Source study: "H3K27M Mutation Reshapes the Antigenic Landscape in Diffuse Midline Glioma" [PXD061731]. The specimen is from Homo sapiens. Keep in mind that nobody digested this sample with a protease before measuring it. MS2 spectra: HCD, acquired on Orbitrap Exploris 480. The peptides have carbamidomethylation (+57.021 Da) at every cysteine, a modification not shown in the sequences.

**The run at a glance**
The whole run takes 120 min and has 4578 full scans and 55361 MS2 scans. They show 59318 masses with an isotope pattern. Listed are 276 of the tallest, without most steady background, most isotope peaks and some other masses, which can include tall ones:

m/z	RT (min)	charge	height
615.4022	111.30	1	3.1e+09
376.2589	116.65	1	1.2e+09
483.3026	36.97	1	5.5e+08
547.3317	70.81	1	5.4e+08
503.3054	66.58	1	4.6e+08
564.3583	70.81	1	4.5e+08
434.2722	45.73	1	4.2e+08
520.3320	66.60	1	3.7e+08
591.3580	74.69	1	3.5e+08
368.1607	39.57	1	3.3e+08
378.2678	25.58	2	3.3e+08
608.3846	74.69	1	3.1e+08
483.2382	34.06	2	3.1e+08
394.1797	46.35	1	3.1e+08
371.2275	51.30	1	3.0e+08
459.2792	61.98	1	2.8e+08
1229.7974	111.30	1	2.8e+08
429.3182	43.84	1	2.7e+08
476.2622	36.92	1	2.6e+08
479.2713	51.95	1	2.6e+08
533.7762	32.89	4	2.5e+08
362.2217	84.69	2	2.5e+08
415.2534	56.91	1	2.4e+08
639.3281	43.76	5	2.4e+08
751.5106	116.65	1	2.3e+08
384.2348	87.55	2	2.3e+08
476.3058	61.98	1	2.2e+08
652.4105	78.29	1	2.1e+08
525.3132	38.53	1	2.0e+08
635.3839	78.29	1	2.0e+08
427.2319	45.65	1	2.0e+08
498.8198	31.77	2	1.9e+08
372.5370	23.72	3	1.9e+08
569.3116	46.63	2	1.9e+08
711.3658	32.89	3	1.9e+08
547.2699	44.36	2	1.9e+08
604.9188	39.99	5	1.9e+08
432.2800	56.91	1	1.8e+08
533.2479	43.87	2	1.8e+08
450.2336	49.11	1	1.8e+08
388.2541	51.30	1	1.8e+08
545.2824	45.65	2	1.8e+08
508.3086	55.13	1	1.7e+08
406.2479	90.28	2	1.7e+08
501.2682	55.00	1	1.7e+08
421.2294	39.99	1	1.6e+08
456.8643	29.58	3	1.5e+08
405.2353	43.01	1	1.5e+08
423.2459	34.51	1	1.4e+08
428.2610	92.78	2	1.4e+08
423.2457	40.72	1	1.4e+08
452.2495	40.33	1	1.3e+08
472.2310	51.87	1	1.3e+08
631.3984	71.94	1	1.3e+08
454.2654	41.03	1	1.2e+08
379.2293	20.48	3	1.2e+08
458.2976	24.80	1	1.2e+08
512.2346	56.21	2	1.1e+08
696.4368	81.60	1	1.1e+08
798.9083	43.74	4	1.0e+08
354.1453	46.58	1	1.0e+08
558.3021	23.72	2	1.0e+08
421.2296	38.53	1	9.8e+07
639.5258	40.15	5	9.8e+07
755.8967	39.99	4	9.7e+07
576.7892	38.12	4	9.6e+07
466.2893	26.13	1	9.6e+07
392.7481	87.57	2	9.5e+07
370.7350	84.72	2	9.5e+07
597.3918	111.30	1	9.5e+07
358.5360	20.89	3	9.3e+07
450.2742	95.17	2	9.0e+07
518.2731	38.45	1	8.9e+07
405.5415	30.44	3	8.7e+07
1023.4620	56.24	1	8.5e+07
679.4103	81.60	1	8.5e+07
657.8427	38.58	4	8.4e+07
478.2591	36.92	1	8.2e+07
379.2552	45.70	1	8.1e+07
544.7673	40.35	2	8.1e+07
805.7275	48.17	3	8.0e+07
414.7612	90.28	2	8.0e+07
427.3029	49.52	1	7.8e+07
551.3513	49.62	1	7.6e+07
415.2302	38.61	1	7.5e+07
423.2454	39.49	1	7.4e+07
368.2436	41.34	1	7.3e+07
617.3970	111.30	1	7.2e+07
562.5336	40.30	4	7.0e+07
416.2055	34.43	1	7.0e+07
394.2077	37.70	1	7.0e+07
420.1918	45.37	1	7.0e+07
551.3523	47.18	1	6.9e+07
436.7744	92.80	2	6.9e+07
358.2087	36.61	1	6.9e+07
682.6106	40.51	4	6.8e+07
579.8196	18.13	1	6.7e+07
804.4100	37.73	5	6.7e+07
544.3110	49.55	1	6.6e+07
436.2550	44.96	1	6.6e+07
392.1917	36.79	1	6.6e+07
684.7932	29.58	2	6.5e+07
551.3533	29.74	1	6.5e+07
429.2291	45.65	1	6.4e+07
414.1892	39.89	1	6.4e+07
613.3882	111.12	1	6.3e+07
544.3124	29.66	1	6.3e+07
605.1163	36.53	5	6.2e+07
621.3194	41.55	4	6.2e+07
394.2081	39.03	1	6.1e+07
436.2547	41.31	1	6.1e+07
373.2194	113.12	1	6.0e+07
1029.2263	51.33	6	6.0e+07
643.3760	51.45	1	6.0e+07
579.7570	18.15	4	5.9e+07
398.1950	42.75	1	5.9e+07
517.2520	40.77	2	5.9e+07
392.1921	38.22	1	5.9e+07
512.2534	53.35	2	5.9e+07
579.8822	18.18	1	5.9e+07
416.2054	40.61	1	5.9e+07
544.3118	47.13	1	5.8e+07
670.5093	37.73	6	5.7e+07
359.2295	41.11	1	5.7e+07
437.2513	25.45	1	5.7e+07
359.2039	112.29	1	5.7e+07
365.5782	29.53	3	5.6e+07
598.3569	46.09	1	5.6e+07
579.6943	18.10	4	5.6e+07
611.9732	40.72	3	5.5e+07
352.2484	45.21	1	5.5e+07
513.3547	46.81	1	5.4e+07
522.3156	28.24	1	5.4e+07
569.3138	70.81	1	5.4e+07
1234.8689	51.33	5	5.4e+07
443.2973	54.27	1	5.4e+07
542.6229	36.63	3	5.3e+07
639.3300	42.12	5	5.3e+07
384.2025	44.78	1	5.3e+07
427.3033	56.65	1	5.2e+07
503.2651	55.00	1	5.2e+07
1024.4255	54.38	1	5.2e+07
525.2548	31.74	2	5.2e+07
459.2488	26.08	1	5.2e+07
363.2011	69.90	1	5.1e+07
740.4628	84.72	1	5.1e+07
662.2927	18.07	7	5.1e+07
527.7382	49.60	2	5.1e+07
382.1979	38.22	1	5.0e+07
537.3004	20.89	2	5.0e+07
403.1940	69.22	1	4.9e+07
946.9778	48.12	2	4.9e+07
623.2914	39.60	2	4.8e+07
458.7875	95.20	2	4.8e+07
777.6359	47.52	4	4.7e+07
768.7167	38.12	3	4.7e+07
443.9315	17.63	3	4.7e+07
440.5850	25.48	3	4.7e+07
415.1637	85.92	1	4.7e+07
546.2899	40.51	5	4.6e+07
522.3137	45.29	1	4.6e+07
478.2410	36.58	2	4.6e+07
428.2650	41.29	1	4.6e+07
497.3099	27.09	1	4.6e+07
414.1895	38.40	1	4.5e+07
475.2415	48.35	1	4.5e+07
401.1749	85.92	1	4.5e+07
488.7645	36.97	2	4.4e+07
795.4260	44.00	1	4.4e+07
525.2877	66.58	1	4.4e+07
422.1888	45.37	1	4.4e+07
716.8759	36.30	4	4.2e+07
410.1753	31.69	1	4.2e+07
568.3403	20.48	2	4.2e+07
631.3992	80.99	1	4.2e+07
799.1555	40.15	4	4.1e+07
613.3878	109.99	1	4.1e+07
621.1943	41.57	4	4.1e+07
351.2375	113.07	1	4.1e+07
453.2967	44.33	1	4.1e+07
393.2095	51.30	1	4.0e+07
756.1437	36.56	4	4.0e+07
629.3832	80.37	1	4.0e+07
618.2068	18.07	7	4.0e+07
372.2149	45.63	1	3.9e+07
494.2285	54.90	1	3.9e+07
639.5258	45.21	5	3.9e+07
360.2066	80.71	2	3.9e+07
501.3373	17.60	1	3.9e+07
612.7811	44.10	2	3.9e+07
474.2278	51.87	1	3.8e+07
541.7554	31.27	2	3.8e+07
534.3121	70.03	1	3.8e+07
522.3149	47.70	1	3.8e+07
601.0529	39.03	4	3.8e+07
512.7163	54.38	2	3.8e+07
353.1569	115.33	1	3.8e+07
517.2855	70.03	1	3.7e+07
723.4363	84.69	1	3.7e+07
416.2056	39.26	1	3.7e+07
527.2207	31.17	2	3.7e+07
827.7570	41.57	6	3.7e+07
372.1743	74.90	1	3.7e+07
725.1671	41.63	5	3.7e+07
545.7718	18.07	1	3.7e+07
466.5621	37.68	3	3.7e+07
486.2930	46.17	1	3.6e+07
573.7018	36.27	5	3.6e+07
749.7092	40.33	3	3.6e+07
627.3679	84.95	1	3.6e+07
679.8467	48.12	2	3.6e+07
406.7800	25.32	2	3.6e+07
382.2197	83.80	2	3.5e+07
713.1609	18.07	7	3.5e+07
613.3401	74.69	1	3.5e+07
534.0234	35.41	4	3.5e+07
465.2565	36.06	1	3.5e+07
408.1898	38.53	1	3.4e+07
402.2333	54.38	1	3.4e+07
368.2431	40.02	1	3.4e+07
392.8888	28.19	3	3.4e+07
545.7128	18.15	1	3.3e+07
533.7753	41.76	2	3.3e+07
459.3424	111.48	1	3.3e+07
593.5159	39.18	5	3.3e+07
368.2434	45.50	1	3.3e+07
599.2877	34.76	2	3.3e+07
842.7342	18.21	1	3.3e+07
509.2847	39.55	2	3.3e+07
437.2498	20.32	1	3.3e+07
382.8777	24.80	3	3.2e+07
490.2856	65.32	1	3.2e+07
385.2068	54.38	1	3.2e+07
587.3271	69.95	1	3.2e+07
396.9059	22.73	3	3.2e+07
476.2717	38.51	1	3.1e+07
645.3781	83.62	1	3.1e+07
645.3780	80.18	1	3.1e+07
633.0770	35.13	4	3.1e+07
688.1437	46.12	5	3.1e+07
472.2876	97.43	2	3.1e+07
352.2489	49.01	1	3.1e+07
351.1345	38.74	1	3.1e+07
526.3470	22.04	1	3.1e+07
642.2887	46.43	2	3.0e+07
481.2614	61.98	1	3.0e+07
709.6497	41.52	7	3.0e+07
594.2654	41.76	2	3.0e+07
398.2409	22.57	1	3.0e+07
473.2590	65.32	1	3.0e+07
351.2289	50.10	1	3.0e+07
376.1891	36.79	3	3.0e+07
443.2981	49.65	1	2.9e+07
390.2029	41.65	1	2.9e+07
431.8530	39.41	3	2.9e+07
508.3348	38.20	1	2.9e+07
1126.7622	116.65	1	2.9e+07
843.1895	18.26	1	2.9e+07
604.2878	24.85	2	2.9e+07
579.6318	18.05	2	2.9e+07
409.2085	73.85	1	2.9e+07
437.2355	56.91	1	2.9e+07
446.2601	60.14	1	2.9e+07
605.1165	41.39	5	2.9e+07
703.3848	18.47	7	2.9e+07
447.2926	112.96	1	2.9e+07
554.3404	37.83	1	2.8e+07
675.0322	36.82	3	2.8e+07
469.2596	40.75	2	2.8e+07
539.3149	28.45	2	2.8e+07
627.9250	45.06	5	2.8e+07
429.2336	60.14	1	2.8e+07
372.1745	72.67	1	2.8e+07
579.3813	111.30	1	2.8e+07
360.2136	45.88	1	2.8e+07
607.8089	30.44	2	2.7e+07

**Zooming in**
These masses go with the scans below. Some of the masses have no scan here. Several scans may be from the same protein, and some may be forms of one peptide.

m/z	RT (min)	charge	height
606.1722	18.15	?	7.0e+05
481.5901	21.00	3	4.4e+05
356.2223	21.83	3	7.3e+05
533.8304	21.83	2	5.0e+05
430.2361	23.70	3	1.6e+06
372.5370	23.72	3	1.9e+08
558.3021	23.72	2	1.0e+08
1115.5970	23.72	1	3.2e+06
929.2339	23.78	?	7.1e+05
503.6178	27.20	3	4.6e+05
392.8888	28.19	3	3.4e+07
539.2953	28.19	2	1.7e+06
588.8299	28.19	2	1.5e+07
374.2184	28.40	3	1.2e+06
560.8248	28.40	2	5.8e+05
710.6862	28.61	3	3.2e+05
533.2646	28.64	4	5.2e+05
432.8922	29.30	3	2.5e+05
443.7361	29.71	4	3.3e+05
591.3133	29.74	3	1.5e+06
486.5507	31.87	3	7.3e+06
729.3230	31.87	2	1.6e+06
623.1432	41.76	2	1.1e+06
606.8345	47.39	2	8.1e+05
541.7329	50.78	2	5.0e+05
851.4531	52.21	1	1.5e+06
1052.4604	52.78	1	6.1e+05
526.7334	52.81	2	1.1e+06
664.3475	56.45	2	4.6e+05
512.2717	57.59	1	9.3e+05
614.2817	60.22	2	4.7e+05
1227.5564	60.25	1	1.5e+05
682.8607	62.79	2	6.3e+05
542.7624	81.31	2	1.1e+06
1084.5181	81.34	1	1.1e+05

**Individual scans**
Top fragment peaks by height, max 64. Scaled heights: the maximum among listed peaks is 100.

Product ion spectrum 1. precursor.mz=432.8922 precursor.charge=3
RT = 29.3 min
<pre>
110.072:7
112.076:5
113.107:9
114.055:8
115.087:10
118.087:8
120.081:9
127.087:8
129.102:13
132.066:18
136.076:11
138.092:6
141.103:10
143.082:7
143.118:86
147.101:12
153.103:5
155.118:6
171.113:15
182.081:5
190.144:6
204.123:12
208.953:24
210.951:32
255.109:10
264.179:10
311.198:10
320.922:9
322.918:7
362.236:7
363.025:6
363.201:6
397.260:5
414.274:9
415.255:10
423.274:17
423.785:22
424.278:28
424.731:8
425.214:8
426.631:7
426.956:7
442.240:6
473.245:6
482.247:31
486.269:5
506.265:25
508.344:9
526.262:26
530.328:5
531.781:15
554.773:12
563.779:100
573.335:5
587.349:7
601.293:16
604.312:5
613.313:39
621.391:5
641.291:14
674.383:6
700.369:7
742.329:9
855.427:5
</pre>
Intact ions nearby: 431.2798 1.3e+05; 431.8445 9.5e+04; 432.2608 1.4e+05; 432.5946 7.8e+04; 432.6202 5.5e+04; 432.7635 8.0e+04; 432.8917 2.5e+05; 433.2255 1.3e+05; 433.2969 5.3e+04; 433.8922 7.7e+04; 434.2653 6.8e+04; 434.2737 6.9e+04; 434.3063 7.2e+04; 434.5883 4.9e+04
Annotation: 563.779 y9^2, 143.118 a2, 613.313 y10^2, 526.262 y4, 506.265 y8^2, 171.113 b2, 641.291 y5, 554.773 y9-H2O^2, 136.076 immonium Y, 425.214 y3, 442.240 b4, 182.081 y1, 153.103 b2-H2O, 486.269 internal-DRLT, 604.312 y10-H2O^2, 855.427 y7
Potential peptides:
1. AVDRLTDTSRY [99%]

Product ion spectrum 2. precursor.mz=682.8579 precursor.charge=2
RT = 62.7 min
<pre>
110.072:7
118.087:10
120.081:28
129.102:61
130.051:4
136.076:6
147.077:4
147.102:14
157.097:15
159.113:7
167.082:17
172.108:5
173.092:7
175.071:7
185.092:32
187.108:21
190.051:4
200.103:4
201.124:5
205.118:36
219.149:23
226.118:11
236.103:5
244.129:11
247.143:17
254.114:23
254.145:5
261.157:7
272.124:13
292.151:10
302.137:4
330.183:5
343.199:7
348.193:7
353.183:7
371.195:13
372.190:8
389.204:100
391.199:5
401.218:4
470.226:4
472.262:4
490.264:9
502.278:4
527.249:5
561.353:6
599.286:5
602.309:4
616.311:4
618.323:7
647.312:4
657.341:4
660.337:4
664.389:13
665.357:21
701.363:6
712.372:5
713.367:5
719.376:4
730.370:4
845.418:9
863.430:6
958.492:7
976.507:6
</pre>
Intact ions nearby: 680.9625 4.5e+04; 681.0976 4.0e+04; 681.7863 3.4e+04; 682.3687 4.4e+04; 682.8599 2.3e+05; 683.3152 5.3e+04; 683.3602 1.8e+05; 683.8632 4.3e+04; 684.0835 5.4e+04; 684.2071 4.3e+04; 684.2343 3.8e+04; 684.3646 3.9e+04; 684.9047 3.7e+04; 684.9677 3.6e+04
Annotation: 389.204 y4, 205.118 y2, 185.092 internal-PS, 120.081 immonium F, 219.149 a2, 254.114 internal-PSS-H2O, 187.108 y2-H2O, 167.082 internal-PS-H2O, 247.143 b2, 157.097 internal-PS-CO, 371.195 y4-H2O, 272.124 internal-PSS, 226.118 internal-TAA-H2O, 244.129 internal-TAA, 118.087 y1, 292.151 y3, 845.418 b9-H2O, 490.264 b5, 372.190 internal-TAAQ, 175.071 internal-SS, 343.199 internal-VTAA, 618.323 b6, 173.092 internal-TA, 958.492 b10-H2O, 348.193 b3, 863.430 b9, 976.507 b10, 701.363 b7-H2O, 330.183 b3-H2O, 172.108 internal-AQ-CO, 201.124 internal-VT, 200.103 internal-AQ, 401.218 b4-H2O, 502.278 y5, 147.077 internal-SS-CO, 719.376 b7, 472.262 b5-H2O
Potential peptides:
1. FVTAAQTSGLPSSV [99%]

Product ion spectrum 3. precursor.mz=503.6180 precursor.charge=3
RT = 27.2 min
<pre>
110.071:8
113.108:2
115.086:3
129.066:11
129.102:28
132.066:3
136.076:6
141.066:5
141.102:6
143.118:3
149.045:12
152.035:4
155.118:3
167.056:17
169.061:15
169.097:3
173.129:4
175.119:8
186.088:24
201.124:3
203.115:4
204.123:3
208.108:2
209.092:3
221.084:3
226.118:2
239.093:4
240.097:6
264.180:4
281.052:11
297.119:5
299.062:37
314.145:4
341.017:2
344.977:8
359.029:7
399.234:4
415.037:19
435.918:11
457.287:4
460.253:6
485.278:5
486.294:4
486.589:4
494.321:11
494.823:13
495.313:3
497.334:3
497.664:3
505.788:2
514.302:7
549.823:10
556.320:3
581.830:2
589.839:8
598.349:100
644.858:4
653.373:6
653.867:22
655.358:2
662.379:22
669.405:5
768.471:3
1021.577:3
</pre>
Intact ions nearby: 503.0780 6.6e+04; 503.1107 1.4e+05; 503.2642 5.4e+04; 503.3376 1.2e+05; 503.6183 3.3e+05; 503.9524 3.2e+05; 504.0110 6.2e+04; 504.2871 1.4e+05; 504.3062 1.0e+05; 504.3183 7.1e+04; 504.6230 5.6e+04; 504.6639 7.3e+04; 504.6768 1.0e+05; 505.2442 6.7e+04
Annotation: 598.349 y10^2, 186.088 b2, 662.379 y11^2, 653.867 y11-NH3^2, 169.061 b2-NH3, 549.823 y9^2, 175.119 y1, 589.839 y10-NH3^2, 514.302 y8^2, 141.102 internal-PA-CO, 653.373 y11-H2O^2, 669.405 y5-NH3, 297.119 b3-NH3, 314.145 b3, 399.234 y10^3, 457.287 y7^2, 169.097 internal-PA, 768.471 y6-NH3, 556.320 y4-NH3, 226.118 internal-QP, 505.788 y8-NH3^2
Potential peptides:
1. GQQPANQVIIRER [99%]

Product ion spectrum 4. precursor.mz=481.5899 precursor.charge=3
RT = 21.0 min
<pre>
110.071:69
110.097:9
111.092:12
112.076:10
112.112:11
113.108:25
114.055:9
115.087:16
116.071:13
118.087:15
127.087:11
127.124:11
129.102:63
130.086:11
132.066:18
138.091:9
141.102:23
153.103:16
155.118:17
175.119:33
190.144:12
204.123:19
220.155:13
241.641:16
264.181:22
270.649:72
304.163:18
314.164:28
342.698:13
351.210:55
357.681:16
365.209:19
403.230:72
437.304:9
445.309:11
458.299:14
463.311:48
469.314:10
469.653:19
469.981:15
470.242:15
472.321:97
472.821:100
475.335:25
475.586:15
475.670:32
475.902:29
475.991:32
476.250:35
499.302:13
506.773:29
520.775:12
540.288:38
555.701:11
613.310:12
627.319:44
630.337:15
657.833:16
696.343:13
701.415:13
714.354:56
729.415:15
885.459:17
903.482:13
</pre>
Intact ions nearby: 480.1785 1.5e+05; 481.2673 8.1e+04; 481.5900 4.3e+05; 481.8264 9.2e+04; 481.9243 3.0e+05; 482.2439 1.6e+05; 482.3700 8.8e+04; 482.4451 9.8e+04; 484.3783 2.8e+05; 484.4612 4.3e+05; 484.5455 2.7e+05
Annotation: 403.230 y3, 270.649 y4^2, 110.071 immonium H, 714.354 y6, 627.319 y5, 540.288 y4, 175.119 y1, 314.164 y5^2, 365.209 b6^2, 304.163 y2, 885.459 b8-H2O, 657.833 y11^2, 357.681 y6^2, 241.641 b4-NH3^2, 630.337 b5, 729.415 b6, 475.586 prec-H2O^3, 696.343 y6-H2O, 499.302 b4, 903.482 b8, 701.415 a6, 613.310 b5-NH3, 520.775 b9^2
Potential peptides:
1. KVRDMVSSHVER [99%]

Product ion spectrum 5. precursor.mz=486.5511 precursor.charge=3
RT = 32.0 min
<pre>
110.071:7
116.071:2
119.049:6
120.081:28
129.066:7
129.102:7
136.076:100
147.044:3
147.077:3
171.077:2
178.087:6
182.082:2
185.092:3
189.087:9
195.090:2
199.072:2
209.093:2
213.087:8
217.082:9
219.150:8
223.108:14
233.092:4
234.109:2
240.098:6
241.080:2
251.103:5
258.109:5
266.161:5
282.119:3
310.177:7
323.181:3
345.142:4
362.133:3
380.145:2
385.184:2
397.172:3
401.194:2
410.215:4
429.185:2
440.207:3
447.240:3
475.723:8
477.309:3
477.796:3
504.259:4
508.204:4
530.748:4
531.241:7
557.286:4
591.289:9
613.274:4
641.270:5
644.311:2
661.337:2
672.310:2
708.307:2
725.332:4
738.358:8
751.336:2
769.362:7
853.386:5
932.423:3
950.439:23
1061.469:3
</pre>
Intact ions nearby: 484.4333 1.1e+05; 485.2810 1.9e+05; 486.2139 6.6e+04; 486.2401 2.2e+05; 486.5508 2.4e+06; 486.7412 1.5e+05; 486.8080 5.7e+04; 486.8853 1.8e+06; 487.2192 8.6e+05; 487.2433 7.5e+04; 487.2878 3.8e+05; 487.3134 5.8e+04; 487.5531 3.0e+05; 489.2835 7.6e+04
Annotation: 136.076 immonium Y, 120.081 immonium F, 950.439 y8, 223.108 a2, 217.082 internal-SE, 591.289 y5, 189.087 internal-SE-CO, 738.358 y6, 213.087 internal-PD, 475.723 y8^2, 310.177 y2, 531.241 y9-NH3^2, 110.071 immonium H, 240.098 internal-EQ-H2O, 853.386 y7, 641.270 internal-PDFSGH, 251.103 b2, 258.109 internal-EQ, 266.161 internal-HK, 530.748 y9-H2O^2, 345.142 internal-SEQ, 508.204 b4, 504.259 y4, 233.092 b2-H2O, 410.215 internal-SGHK, 147.077 y2-NH3^2, 282.119 internal-SGH, 447.240 y3, 362.133 b3-H2O, 185.092 internal-PD-CO, 1061.469 y9-NH3, 323.181 internal-GHK, 932.423 y8-H2O, 199.072 internal-SE-H2O, 380.145 b3, 182.082 y1
Potential peptides:
1. YSEQPDFSGHKY [99%]

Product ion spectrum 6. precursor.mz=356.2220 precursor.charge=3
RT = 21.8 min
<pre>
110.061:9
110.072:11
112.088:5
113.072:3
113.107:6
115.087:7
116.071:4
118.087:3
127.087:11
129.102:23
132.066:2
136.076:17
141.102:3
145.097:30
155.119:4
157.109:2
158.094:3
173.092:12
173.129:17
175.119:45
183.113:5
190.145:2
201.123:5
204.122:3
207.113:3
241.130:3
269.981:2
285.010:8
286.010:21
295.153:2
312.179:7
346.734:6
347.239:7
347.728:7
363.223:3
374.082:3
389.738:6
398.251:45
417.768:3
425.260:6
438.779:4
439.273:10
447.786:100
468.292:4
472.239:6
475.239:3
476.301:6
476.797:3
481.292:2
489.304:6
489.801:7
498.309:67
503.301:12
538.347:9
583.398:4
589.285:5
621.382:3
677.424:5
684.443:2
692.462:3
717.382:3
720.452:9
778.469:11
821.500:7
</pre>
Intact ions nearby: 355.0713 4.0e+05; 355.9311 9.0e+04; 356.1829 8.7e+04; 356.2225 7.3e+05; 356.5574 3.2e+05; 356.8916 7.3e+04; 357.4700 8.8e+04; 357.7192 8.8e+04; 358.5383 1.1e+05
Annotation: 447.786 y7^2, 498.309 y8^2, 398.251 y6^2, 175.119 y1, 145.097 a2, 173.129 internal-TV-CO, 173.092 b2, 778.469 y6-NH3, 110.072 immonium H, 439.273 y7-NH3^2, 538.347 y4, 347.728 y5^2, 489.801 y8-NH3^2, 312.179 y2, 489.304 y8-H2O^2, 389.738 y6-NH3^2, 425.260 y3, 112.088 immonium R-NH3, 201.123 internal-TV, 183.113 internal-TV-H2O, 677.424 y5-NH3, 438.779 y7-H2O^2, 158.094 y1-NH3, 295.153 y2-NH3, 157.109 y1-H2O
Potential peptides:
1. ATVTRIIHR [99%]

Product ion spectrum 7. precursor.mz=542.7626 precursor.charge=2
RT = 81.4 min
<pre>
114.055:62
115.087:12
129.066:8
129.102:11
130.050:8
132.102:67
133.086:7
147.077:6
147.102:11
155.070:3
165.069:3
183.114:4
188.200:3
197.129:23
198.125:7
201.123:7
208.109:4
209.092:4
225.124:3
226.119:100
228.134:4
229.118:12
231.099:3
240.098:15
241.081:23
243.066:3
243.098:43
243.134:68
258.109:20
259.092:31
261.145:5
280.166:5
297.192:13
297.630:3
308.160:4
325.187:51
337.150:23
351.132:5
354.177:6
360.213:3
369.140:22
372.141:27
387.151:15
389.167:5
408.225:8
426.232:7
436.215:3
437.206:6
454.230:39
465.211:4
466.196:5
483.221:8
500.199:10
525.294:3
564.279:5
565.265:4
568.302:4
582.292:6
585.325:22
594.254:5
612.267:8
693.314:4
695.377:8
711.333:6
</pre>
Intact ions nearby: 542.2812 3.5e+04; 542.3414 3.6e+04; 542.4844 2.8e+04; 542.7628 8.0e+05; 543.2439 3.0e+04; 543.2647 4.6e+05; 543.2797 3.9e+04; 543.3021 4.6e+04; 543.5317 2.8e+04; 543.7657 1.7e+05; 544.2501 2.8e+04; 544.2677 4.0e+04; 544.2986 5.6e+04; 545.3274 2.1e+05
Annotation: 243.134 y2-H2O, 132.102 y1, 114.055 b1, 325.187 internal-PQV, 243.098 b2, 454.230 internal-PQVE, 372.141 b3, 369.140 internal-EEQ-H2O, 585.325 y5, 387.151 internal-EEQ, 500.199 b4, 483.221 internal-EQPQ, 695.377 y6-H2O, 354.177 internal-QPQ, 261.145 y2, 568.302 y5-NH3, 360.213 y3
Potential peptides:
1. (+42.01)-AEEQPQVEL [99%]

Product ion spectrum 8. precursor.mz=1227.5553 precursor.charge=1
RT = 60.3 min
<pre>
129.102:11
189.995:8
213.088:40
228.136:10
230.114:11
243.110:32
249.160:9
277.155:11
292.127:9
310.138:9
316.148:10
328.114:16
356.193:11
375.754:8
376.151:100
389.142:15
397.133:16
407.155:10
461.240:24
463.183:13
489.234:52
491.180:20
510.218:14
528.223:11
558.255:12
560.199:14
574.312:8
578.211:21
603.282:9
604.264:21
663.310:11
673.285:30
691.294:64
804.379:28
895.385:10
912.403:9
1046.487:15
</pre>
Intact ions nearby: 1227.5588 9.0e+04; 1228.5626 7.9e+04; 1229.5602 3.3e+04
Annotation: 376.151 internal-PDY, 691.294 b6, 489.234 internal-PDYI, 673.285 b6-H2O, 804.379 b7, 328.114 internal-DPD, 1046.487 b9, 510.218 b5-H2O, 528.223 b5, 356.193 internal-INQ, 316.148 b3, 895.385 y7-NH3, 310.138 y2, 292.127 y2-H2O, 912.403 y7
Potential peptides:
1. LSDPDYINQY [99%]

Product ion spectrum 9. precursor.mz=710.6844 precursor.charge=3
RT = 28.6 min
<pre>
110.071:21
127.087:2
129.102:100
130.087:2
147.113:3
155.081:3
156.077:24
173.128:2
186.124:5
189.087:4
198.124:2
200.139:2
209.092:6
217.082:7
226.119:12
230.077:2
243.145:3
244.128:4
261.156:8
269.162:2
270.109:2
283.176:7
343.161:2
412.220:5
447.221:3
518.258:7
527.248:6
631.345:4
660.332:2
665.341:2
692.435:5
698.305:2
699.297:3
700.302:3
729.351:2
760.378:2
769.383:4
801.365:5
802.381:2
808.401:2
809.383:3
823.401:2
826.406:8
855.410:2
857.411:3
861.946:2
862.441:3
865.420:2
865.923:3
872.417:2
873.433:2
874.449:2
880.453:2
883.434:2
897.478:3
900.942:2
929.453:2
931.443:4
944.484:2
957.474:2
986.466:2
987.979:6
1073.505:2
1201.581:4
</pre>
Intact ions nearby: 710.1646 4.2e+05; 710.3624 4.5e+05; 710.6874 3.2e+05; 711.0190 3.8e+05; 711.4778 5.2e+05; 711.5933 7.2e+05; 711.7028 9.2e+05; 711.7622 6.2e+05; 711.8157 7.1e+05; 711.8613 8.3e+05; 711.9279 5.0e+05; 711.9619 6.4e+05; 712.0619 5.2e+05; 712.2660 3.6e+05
Annotation: 156.077 y1, 110.071 immonium H, 217.082 b2, 987.979 b18^2, 801.365 y7, 931.443 b17^2, 189.087 a2, 1201.581 b11, 857.411 b8, 700.302 y6, 865.923 b16^2, 957.474 y17^2, 665.341 b12^2, 808.401 b15^2, 269.162 y2, 929.453 y8, 1073.505 b10, 986.466 b9, 900.942 y16^2, 865.420 y15^2
Potential peptides:
1. SELANARDESKKTANDMIH [99%]

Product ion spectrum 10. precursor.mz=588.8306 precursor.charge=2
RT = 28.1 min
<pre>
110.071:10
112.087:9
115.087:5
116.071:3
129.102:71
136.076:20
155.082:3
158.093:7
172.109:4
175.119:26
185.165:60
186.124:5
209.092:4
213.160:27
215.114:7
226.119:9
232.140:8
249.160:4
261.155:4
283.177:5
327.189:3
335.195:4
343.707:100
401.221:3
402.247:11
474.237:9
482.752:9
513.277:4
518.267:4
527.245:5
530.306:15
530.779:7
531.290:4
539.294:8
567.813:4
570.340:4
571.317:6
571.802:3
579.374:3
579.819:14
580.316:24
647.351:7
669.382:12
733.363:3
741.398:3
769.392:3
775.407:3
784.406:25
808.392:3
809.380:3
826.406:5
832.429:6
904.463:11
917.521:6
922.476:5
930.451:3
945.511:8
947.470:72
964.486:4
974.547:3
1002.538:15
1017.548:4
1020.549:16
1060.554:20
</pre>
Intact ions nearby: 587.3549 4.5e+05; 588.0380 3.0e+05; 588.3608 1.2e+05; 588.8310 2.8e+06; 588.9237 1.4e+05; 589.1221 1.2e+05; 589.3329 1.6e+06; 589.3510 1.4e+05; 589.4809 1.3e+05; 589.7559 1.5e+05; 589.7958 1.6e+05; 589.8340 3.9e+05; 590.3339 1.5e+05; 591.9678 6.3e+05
Annotation: 343.707 y6^2, 947.470 y8-NH3, 185.165 a2, 213.160 b2, 175.119 y1, 784.406 y7-NH3, 580.316 prec-NH3^2, 1060.554 y9-NH3, 136.076 immonium Y, 1002.538 b9, 530.306 y5, 579.819 prec-H2O^2, 669.382 y6-NH3, 402.247 y4, 474.237 y8-NH3^2, 482.752 y8^2, 112.087 immonium R-NH3, 232.140 y2, 945.511 b8, 539.294 y9^2, 215.114 y2-NH3, 647.351 b5, 158.093 y1-NH3, 530.779 y9-NH3^2, 832.429 b7, 917.521 a8, 513.277 y5-NH3, 335.195 y6-NH3^2, 401.221 y7^2, 974.547 a9, 775.407 b6
Potential peptides:
1. VLYDRQGIGR [99%]

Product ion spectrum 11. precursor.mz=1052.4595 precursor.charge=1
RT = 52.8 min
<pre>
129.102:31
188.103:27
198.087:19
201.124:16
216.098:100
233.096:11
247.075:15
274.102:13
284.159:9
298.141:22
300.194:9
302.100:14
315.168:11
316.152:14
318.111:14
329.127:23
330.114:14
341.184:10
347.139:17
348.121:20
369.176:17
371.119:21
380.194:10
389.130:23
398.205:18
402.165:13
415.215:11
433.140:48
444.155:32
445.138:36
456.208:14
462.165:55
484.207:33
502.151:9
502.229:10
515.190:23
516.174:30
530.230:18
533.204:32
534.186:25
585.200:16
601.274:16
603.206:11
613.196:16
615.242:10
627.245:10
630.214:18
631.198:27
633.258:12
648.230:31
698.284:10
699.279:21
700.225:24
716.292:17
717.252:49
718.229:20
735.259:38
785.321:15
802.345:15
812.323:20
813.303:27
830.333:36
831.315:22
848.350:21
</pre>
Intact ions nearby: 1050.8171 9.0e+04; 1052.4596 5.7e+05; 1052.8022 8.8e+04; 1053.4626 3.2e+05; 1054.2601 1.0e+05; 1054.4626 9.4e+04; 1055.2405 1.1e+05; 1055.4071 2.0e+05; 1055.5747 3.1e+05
Annotation: 216.098 b2, 462.165 b4, 717.252 b7-H2O, 433.140 internal-MDAD, 735.259 b7, 830.333 b8-H2O, 533.204 b5, 648.230 b6, 516.174 b5-NH3, 188.103 a2, 631.198 b6-NH3, 515.190 b5-H2O, 389.130 internal-DADS, 831.315 b8-NH3, 298.141 internal-DSL-H2O, 848.350 b8, 718.229 b7-NH3, 348.121 internal-TMD, 630.214 b6-H2O, 347.139 b3, 316.152 internal-DSL, 330.114 internal-TMD-H2O, 302.100 internal-DAD, 318.111 internal-MDA, 274.102 internal-ADS, 300.194 y3-H2O
Potential peptides:
1. NTMDADSLVS [99%]

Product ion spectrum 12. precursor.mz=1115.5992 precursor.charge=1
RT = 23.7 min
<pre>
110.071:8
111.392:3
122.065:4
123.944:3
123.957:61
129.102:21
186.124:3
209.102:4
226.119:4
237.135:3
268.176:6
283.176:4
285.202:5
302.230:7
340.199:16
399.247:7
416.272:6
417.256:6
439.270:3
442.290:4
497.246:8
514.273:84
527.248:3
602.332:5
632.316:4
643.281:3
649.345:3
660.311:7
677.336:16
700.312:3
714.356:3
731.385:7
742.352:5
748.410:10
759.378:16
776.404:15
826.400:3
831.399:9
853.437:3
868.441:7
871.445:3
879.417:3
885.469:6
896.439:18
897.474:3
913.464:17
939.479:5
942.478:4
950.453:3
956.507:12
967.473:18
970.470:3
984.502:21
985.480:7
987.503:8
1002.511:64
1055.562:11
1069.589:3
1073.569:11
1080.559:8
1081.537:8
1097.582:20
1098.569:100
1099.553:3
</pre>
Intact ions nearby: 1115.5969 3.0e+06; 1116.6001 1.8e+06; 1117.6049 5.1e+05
Annotation: 1098.569 prec-NH3, 514.273 b4, 984.502 b8, 1097.582 prec-H2O, 896.439 b7-NH3, 967.473 b8-NH3, 913.464 b7, 759.378 b6-NH3, 677.336 b5, 340.199 y3, 776.404 b6, 956.507 a8, 748.410 a6, 831.399 y7, 987.503 y8, 497.246 b4-NH3, 110.071 immonium H, 399.247 b3, 660.311 b5-NH3, 885.469 a7, 602.332 y5, 285.202 b2, 209.102 internal-HA, 439.270 y4, 649.345 a5, 970.470 y8-NH3, 237.135 internal-VH
Potential peptides:
1. KRNDYVHAL [99%]

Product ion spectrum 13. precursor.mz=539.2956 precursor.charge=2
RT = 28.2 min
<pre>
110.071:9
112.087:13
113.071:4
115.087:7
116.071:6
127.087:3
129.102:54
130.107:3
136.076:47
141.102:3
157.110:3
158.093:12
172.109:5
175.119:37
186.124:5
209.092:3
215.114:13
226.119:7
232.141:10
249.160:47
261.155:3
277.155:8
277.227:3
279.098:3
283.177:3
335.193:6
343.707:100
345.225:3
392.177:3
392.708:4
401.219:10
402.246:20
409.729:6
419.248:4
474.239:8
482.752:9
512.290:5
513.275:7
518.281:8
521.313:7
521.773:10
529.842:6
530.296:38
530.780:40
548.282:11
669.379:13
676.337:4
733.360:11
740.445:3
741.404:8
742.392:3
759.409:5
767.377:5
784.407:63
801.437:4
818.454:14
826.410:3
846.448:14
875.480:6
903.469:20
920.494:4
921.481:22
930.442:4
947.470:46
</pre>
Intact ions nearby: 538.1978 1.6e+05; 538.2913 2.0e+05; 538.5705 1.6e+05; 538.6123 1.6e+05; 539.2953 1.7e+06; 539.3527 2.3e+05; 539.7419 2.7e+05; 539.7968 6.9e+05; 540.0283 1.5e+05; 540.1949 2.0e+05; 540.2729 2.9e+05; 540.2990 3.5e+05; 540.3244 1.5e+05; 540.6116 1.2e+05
Against scan 10, the neutral mass is about 99.07 Da lighter. Shared peaks include scan 10's y1, y2, y4, y6^2, y7^2 and y8^2. Shifted by that mass: that scan's b5 to 548.282 (b4 here), b6 to 676.337 (b5 here), b7 to 733.360 (b6 here), b8 to 846.448 (b7 here), b9 to 903.469 (b8 here).
Annotation: 343.707 y6^2, 784.407 y7-NH3, 136.076 immonium Y, 249.160 a2, 947.470 y8-NH3, 530.780 prec-NH3^2, 175.119 y1, 903.469 b8, 402.246 y4, 846.448 b7, 818.454 a7, 112.087 immonium R-NH3, 669.379 y6-NH3, 215.114 y2-NH3, 158.093 y1-NH3, 733.360 b6, 548.282 b4, 232.141 y2, 401.219 y7^2, 482.752 y8^2, 474.239 y8-NH3^2, 277.155 b2, 513.275 y5-NH3, 335.193 y6-NH3^2, 875.480 a8, 676.337 b5, 392.708 y7-NH3^2, 801.437 y7, 345.225 y3, 157.110 y1-H2O, 279.098 internal-YD, 392.177 b3
Potential peptides:
1. LYDRQGIGR [99%]

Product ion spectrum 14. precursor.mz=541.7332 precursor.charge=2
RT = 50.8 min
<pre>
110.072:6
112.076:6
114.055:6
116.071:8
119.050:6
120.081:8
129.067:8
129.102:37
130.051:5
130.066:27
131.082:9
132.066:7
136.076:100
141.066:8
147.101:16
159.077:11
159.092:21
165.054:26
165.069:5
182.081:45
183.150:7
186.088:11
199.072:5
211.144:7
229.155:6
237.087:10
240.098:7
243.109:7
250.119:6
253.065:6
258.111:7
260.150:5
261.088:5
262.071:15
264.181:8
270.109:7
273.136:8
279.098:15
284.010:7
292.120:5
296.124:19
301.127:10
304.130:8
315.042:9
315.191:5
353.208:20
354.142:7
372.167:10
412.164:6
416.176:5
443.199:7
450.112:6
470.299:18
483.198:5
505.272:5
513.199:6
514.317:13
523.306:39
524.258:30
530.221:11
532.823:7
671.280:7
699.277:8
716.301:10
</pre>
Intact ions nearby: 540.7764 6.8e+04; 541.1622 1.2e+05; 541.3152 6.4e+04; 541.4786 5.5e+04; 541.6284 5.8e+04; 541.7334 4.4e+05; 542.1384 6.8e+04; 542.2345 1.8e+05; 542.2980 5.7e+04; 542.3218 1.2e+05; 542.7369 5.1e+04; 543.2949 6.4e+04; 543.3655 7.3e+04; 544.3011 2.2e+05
Annotation: 136.076 immonium Y, 182.081 y1, 159.092 immonium W, 296.124 y2, 279.098 y2-NH3, 530.221 b5, 159.077 b2, 372.167 internal-NWA, 716.301 b6, 131.082 a2, 141.066 b2-H2O, 699.277 b6-NH3, 270.109 b3-H2O, 513.199 b5-NH3, 416.176 b4
Potential peptides:
1. ASEQNWANY [99%]

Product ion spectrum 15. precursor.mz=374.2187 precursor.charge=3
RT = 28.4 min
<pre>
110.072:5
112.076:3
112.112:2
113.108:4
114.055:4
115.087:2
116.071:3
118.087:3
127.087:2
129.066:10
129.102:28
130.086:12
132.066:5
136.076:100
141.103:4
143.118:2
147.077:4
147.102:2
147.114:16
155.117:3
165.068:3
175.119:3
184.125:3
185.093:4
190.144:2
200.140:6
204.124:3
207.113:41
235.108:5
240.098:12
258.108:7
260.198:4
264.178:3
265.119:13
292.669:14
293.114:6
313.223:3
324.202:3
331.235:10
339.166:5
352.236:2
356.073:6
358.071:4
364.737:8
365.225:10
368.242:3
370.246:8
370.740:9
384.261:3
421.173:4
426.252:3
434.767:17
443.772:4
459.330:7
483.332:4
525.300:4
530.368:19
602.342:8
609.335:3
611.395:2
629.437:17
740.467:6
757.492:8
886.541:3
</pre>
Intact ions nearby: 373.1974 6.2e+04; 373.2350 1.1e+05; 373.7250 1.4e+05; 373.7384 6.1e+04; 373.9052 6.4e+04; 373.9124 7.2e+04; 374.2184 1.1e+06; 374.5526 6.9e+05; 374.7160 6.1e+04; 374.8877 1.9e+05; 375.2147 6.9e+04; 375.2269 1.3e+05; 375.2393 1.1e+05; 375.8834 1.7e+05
Annotation: 136.076 immonium Y, 207.113 a2, 129.102 y1-H2O, 530.368 y5, 434.767 y8-H2O^2, 629.437 y6, 147.114 y1, 265.119 internal-YE-CO, 240.098 internal-EQ-H2O, 130.086 y1-NH3, 331.235 y3, 370.740 y7-NH3^2, 370.246 internal-VAKA, 757.492 y7, 258.108 internal-EQ, 459.330 y4, 740.467 y7-NH3, 293.114 internal-YE, 200.140 internal-AK, 235.108 b2, 443.772 y8^2, 260.198 y2, 421.173 internal-YEQ, 525.300 y9^2, 886.541 y8, 384.261 internal-AKAL, 313.223 y3-H2O
Potential peptides:
1. AYEQVAKALK [99%]

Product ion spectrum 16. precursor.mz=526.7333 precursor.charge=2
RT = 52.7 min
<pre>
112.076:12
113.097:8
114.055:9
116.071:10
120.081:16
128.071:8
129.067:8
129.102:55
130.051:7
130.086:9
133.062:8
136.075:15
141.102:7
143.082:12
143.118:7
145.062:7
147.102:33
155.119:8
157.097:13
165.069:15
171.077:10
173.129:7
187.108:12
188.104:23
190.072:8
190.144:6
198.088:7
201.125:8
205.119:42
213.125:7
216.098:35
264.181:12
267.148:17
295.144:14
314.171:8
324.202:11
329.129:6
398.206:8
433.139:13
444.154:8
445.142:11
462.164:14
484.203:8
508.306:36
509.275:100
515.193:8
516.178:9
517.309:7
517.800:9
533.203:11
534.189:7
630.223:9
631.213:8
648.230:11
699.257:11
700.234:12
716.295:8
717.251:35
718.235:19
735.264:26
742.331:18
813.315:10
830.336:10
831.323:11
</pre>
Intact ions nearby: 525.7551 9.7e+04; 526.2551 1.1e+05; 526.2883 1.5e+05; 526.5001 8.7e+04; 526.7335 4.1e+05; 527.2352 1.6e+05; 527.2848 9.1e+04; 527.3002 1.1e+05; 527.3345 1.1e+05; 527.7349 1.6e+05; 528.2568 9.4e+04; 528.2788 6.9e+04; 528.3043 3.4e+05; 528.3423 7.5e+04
Same neutral mass as scan 11, in a different charge state and at about the same time. Recurring here: that scan's b2, b4, b5, b6 and b7.
Annotation: 205.119 y2, 717.251 b7-H2O, 216.098 b2, 735.264 b7, 188.104 a2, 718.235 b7-NH3, 462.164 b4, 433.139 internal-MDAD, 187.108 y2-H2O, 533.203 b5, 445.142 b4-NH3, 831.323 b8-NH3, 648.230 b6, 830.336 b8-H2O, 630.223 b6-H2O, 516.178 b5-NH3, 444.154 b4-H2O, 515.193 b5-H2O, 198.088 b2-H2O, 329.129 b3-H2O
Potential peptides:
1. NTMDADSLVS [99%]

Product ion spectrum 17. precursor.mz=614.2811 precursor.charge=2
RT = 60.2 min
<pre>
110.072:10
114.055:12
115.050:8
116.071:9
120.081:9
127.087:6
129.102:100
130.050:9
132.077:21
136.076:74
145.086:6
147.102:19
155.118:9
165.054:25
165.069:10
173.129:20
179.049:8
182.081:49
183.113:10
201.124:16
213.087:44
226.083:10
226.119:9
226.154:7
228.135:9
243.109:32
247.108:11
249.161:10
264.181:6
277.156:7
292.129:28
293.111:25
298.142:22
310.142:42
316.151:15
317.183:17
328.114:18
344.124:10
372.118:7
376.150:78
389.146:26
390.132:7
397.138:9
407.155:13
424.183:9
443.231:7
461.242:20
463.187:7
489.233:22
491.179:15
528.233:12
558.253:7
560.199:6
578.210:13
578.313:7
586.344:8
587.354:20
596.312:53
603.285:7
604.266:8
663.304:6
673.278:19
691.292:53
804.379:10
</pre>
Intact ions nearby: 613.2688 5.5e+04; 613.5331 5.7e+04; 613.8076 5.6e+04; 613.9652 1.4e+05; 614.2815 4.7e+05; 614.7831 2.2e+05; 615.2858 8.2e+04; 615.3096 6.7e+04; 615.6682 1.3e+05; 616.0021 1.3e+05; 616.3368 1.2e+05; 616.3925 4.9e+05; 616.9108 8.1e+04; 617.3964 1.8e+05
Same neutral mass as scan 8, in a different charge state and at about the same time. The peaks in common include that scan's b3, b5, b6, b7 and y2.
Annotation: 376.150 internal-PDY, 136.076 immonium Y, 691.292 b6, 182.081 y1, 310.142 y2, 292.129 y2-H2O, 293.111 y2-NH3, 298.142 b3-H2O, 489.233 internal-PDYI, 173.129 a2, 673.278 b6-H2O, 328.114 internal-DPD, 201.124 b2, 491.179 internal-DPDY, 316.151 b3, 407.155 y3-NH3, 528.233 b5, 183.113 b2-H2O, 804.379 b7, 424.183 y3, 663.304 a6
Potential peptides:
1. LSDPDYINQY [99%]

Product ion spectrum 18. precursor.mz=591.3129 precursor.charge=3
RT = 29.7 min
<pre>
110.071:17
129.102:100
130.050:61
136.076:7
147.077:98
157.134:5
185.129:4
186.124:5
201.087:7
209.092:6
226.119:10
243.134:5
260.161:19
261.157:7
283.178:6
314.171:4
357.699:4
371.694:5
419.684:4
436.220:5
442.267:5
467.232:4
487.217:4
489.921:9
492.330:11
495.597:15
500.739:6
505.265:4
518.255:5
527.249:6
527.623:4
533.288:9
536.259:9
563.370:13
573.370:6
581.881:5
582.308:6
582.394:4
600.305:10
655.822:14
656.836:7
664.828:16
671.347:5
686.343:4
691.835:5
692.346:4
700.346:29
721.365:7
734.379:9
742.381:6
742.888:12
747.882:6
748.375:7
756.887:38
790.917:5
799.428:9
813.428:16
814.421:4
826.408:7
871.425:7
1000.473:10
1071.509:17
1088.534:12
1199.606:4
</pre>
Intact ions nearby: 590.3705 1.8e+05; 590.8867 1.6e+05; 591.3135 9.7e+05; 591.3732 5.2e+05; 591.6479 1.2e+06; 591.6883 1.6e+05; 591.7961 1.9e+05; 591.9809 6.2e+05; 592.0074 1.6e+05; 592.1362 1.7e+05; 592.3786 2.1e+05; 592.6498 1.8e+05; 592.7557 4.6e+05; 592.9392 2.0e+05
Annotation: 147.077 y1, 130.050 y1-NH3, 756.887 b13^2, 700.346 b12^2, 260.161 y2, 1071.509 b9, 813.428 b14^2, 664.828 b11^2, 655.822 b11-H2O^2, 1000.473 b8, 600.305 b10^2, 536.259 b9^2, 871.425 b7, 748.375 b13-NH3^2, 201.087 internal-EA, 500.739 b8^2, 747.882 b13-H2O^2, 527.249 b9-H2O^2, 742.381 b6, 691.835 b12-NH3^2, 157.134 internal-AL-CO, 442.267 internal-KEAL, 436.220 b7^2, 243.134 y2-NH3, 671.347 b5, 371.694 b6^2, 314.171 internal-EAL, 1199.606 b10, 185.129 internal-AL
Potential peptides:
1. KERQEAEEAKEALLQ [99%]

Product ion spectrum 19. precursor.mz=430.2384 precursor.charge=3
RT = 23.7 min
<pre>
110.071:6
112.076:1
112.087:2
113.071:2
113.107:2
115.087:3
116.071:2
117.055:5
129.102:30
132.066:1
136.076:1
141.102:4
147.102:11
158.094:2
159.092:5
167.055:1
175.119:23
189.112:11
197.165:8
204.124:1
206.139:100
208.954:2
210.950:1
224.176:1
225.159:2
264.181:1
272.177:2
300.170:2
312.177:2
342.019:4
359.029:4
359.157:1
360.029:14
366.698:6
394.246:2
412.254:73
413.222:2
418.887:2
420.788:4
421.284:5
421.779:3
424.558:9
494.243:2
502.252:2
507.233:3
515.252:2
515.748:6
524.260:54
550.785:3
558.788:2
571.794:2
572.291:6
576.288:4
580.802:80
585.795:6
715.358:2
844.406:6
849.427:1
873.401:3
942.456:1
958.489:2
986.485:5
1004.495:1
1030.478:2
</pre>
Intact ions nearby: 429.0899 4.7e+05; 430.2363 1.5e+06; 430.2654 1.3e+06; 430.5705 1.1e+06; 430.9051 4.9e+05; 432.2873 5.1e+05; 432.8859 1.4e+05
Annotation: 580.802 y8^2, 524.260 y7^2, 175.119 y1, 424.558 prec-NH3^3, 572.291 y8-NH3^2, 515.748 y7-NH3^2, 366.698 y5^2, 110.071 immonium H, 844.406 y6-NH3, 159.092 immonium W, 576.288 y4, 571.794 y8-H2O^2, 112.087 immonium R-NH3, 413.222 y3, 515.252 y7-H2O^2, 715.358 y5-NH3, 225.159 b2-NH3, 158.094 y1-NH3, 312.177 y2, 1030.478 y7-NH3, 224.176 b2-H2O, 136.076 immonium Y
Potential peptides:
1. KLWERYTHR [99%]

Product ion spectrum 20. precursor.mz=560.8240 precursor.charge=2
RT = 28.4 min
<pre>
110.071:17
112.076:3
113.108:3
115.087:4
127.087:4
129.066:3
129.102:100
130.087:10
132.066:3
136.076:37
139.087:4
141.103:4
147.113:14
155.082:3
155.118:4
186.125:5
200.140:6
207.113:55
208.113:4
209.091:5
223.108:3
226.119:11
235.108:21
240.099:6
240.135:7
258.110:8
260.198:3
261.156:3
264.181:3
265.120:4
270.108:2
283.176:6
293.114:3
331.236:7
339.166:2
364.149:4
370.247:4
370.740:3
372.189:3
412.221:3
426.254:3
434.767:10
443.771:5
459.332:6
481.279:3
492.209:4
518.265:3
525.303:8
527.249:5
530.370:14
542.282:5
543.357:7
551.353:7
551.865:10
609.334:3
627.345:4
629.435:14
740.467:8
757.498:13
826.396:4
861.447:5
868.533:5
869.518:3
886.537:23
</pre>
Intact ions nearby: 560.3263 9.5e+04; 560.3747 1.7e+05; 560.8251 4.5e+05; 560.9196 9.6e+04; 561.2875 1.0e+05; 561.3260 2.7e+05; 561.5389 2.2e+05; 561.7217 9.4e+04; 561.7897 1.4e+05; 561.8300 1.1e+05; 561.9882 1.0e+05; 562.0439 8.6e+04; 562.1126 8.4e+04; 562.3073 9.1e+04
Same neutral mass as scan 15, in a different charge state and at about the same time. Recurring here: scan 15's y3, y4, y5, y6, y7, y8, y8^2 and y9^2.
Annotation: 129.102 y1-H2O, 207.113 a2, 136.076 immonium Y, 886.537 y8, 235.108 b2, 629.435 y6, 530.370 y5, 147.113 y1, 757.498 y7, 130.087 y1-NH3, 434.767 y8-H2O^2, 740.467 y7-NH3, 525.303 y9^2, 258.110 internal-EQ, 331.236 y3, 200.140 internal-AK, 240.099 internal-EQ-H2O, 459.332 y4, 861.447 b8, 868.533 y8-H2O, 443.771 y8^2, 364.149 b3, 265.120 internal-YE-CO, 370.247 internal-VAKA, 492.209 b4, 293.114 internal-YE, 260.198 y2, 370.740 y7-NH3^2, 869.518 y8-NH3
Potential peptides:
1. AYEQVAKALK [99%]

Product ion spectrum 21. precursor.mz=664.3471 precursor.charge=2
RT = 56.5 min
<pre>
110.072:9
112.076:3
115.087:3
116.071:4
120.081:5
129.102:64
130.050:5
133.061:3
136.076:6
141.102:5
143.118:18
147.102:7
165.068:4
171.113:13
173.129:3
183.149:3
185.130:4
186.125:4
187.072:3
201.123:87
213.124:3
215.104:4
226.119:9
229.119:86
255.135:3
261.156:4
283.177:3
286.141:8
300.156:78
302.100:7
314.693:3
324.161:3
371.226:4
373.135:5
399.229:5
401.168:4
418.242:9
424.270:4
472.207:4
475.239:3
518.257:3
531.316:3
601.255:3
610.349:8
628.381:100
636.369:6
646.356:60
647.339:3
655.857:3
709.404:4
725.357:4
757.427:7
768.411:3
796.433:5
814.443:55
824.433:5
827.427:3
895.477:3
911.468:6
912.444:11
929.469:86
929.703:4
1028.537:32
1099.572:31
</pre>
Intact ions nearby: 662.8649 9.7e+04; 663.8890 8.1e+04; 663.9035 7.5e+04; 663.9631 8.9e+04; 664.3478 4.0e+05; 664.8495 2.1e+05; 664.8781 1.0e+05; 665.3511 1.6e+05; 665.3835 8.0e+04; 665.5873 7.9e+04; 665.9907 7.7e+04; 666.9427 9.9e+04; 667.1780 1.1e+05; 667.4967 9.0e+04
Annotation: 628.381 y6, 201.123 a2, 929.469 y9, 229.119 b2, 300.156 b3, 814.443 y8, 1028.537 y10, 1099.572 y11, 143.118 internal-AV-CO, 171.113 internal-AV, 912.444 y9-NH3, 418.242 y4, 286.141 internal-AVD, 302.100 internal-DGE, 757.427 y7, 911.468 y9-H2O, 796.433 y8-H2O, 399.229 b4, 424.270 internal-PLGR, 215.104 internal-VD, 185.130 internal-IA, 371.226 a4, 401.168 internal-VDGE, 314.693 y6^2, 187.072 internal-GE
Potential peptides:
1. DIAVDGEPLGRVS [99%]

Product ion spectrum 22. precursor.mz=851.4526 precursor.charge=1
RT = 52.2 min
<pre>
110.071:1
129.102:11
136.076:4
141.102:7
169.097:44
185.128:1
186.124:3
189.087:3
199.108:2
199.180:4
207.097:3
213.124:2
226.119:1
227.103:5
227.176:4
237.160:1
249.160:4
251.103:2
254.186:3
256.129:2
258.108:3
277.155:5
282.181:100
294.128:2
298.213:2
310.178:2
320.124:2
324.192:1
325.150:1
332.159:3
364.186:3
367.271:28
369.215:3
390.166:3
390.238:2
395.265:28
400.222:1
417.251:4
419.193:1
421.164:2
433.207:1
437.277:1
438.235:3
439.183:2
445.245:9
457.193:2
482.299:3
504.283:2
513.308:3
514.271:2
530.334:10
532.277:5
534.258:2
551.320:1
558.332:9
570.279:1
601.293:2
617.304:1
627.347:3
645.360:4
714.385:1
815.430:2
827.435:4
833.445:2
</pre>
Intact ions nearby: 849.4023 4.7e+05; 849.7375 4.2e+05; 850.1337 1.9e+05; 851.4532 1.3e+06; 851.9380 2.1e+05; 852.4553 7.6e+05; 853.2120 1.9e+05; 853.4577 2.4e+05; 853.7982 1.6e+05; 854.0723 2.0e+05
Annotation: 282.181 b3, 169.097 b2, 367.271 a4, 395.265 b4, 530.334 a5, 558.332 b5, 141.102 a2, 277.155 internal-IY, 227.176 internal-LI, 136.076 immonium Y, 645.360 b6, 199.180 internal-LI-CO, 249.160 internal-IY-CO, 207.097 y2, 254.186 a3, 364.186 internal-IYS, 189.087 y2-H2O, 627.347 b6-H2O, 833.445 prec-H2O, 251.103 internal-YS, 298.213 internal-ALI, 457.193 y4, 439.183 y4-H2O, 294.128 y3, 390.238 internal-LIY, 185.128 internal-AL, 570.279 y5, 714.385 b7-H2O
Potential peptides:
1. PALIYSST [99%]

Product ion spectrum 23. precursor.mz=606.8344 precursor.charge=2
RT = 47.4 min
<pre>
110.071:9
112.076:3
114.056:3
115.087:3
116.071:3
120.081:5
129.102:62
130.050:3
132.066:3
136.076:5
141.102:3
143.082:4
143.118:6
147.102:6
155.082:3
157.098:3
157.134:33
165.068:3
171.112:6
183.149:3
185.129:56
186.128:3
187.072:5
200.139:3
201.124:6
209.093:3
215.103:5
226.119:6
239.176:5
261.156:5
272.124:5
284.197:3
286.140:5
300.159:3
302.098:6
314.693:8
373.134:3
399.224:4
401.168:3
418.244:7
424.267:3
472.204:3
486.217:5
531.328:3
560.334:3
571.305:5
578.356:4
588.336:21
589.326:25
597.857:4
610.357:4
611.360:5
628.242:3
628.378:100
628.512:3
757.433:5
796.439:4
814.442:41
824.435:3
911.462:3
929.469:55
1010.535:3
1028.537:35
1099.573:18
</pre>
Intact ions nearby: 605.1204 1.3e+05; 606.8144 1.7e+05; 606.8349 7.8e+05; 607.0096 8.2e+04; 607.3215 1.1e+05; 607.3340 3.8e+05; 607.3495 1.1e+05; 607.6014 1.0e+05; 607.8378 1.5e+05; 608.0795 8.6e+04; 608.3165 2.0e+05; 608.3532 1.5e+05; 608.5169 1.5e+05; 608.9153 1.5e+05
Against scan 21, this peptide measures about 115.03 Da lighter. Recurring here: scan 21's y4, y6, y6^2, y8, y9, y10 and y11. Moved by the same mass: scan 21's b3 to 185.129 (b2 here), b4 to 284.197 (b3 here).
Annotation: 628.378 y6, 185.129 b2, 929.469 y9, 814.442 y8, 1028.537 y10, 157.134 a2, 1099.573 y11, 314.693 y6^2, 418.244 y4, 302.098 internal-DGE, 143.118 internal-AV-CO, 171.112 internal-AV, 286.140 internal-AVD, 187.072 internal-GE, 215.103 internal-VD, 272.124 internal-VDG, 399.224 b4, 796.439 y8-H2O, 531.328 y5, 284.197 b3, 911.462 y9-H2O, 1010.535 y10-H2O, 424.267 internal-PLGR, 401.168 internal-VDGE
Potential peptides:
1. IAVDGEPLGRVS [99%]

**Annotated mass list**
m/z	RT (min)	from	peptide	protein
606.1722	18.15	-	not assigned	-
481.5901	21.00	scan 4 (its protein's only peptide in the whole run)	KVRDMVSSHVER	AIRIM (rests on one peptide)
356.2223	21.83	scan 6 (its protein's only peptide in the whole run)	ATVTRIIHR	MBTD1 (rests on one peptide)
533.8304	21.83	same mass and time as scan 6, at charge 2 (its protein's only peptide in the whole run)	ATVTRIIHR	MBTD1 (rests on one peptide)
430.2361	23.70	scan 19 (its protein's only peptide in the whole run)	KLWERYTHR	TNKS2 (rests on one peptide)
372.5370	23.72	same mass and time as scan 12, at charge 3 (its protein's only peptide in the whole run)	KRNDYVHAL	PRMT1 (rests on one peptide)
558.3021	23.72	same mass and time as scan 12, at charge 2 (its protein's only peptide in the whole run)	KRNDYVHAL	PRMT1 (rests on one peptide)
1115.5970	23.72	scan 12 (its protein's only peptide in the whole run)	KRNDYVHAL	PRMT1 (rests on one peptide)
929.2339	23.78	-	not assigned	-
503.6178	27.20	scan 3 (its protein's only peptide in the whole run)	GQQPANQVIIRER	PLEKHB2 (rests on one peptide)
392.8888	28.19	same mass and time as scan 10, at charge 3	VLYDRQGIGR	COPS6
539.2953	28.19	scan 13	LYDRQGIGR	COPS6
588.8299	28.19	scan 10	VLYDRQGIGR	COPS6
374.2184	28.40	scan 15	AYEQVAKALK	CLIC1
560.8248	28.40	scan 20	AYEQVAKALK	CLIC1
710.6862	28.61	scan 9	SELANARDESKKTANDMIH	MSN
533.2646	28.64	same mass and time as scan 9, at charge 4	SELANARDESKKTANDMIH	MSN
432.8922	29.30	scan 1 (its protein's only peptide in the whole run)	AVDRLTDTSRY	TPPP3 (rests on one peptide)
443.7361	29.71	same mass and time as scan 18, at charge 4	KERQEAEEAKEALLQ	MSN
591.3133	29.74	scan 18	KERQEAEEAKEALLQ	MSN
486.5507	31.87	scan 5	YSEQPDFSGHKY	ENPP2
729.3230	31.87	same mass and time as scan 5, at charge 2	YSEQPDFSGHKY	ENPP2
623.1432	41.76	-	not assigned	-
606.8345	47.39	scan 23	IAVDGEPLGRVS	PPIA
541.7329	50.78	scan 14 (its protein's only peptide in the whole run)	ASEQNWANY	GJA1 (rests on one peptide)
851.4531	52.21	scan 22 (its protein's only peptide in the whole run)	PALIYSST	PSEN1 (rests on one peptide)
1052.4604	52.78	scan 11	NTMDADSLVS	SLC11A2
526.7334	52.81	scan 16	NTMDADSLVS	SLC11A2
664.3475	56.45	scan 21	DIAVDGEPLGRVS	PPIA
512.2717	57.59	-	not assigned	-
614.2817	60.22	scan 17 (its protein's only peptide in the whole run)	LSDPDYINQY	SNX13 (rests on one peptide)
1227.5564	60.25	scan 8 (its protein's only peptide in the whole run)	LSDPDYINQY	SNX13 (rests on one peptide)
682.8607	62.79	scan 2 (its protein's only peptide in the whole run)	FVTAAQTSGLPSSV	NUDT4 (or a close relative) (rests on one peptide)
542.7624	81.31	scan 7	(+42.01)-AEEQPQVEL	CLIC1
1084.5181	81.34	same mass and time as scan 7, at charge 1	(+42.01)-AEEQPQVEL	CLIC1

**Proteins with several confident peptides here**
- Scans 7, 15 and 20: 2 peptides of Chloride intracellular channel protein 1 (CLIC1, O00299). These scans cover residues 2-10 and 232-241 of its 241 residues.
- Scans 9 and 18: 2 peptides of Moesin (MSN, P26038). These scans cover residues 391-405 and 527-545 of its 577 residues.
- Scans 10 and 13: 2 peptides of COP9 signalosome complex subunit 6 (COPS6, Q7L5N1). These scans cover residues 311-320 of its 327 residues.
- Scans 21 and 23: 2 peptides of Peptidyl-prolyl cis-trans isomerase A (PPIA, P62937). These scans cover residues 9-21 of its 165 residues.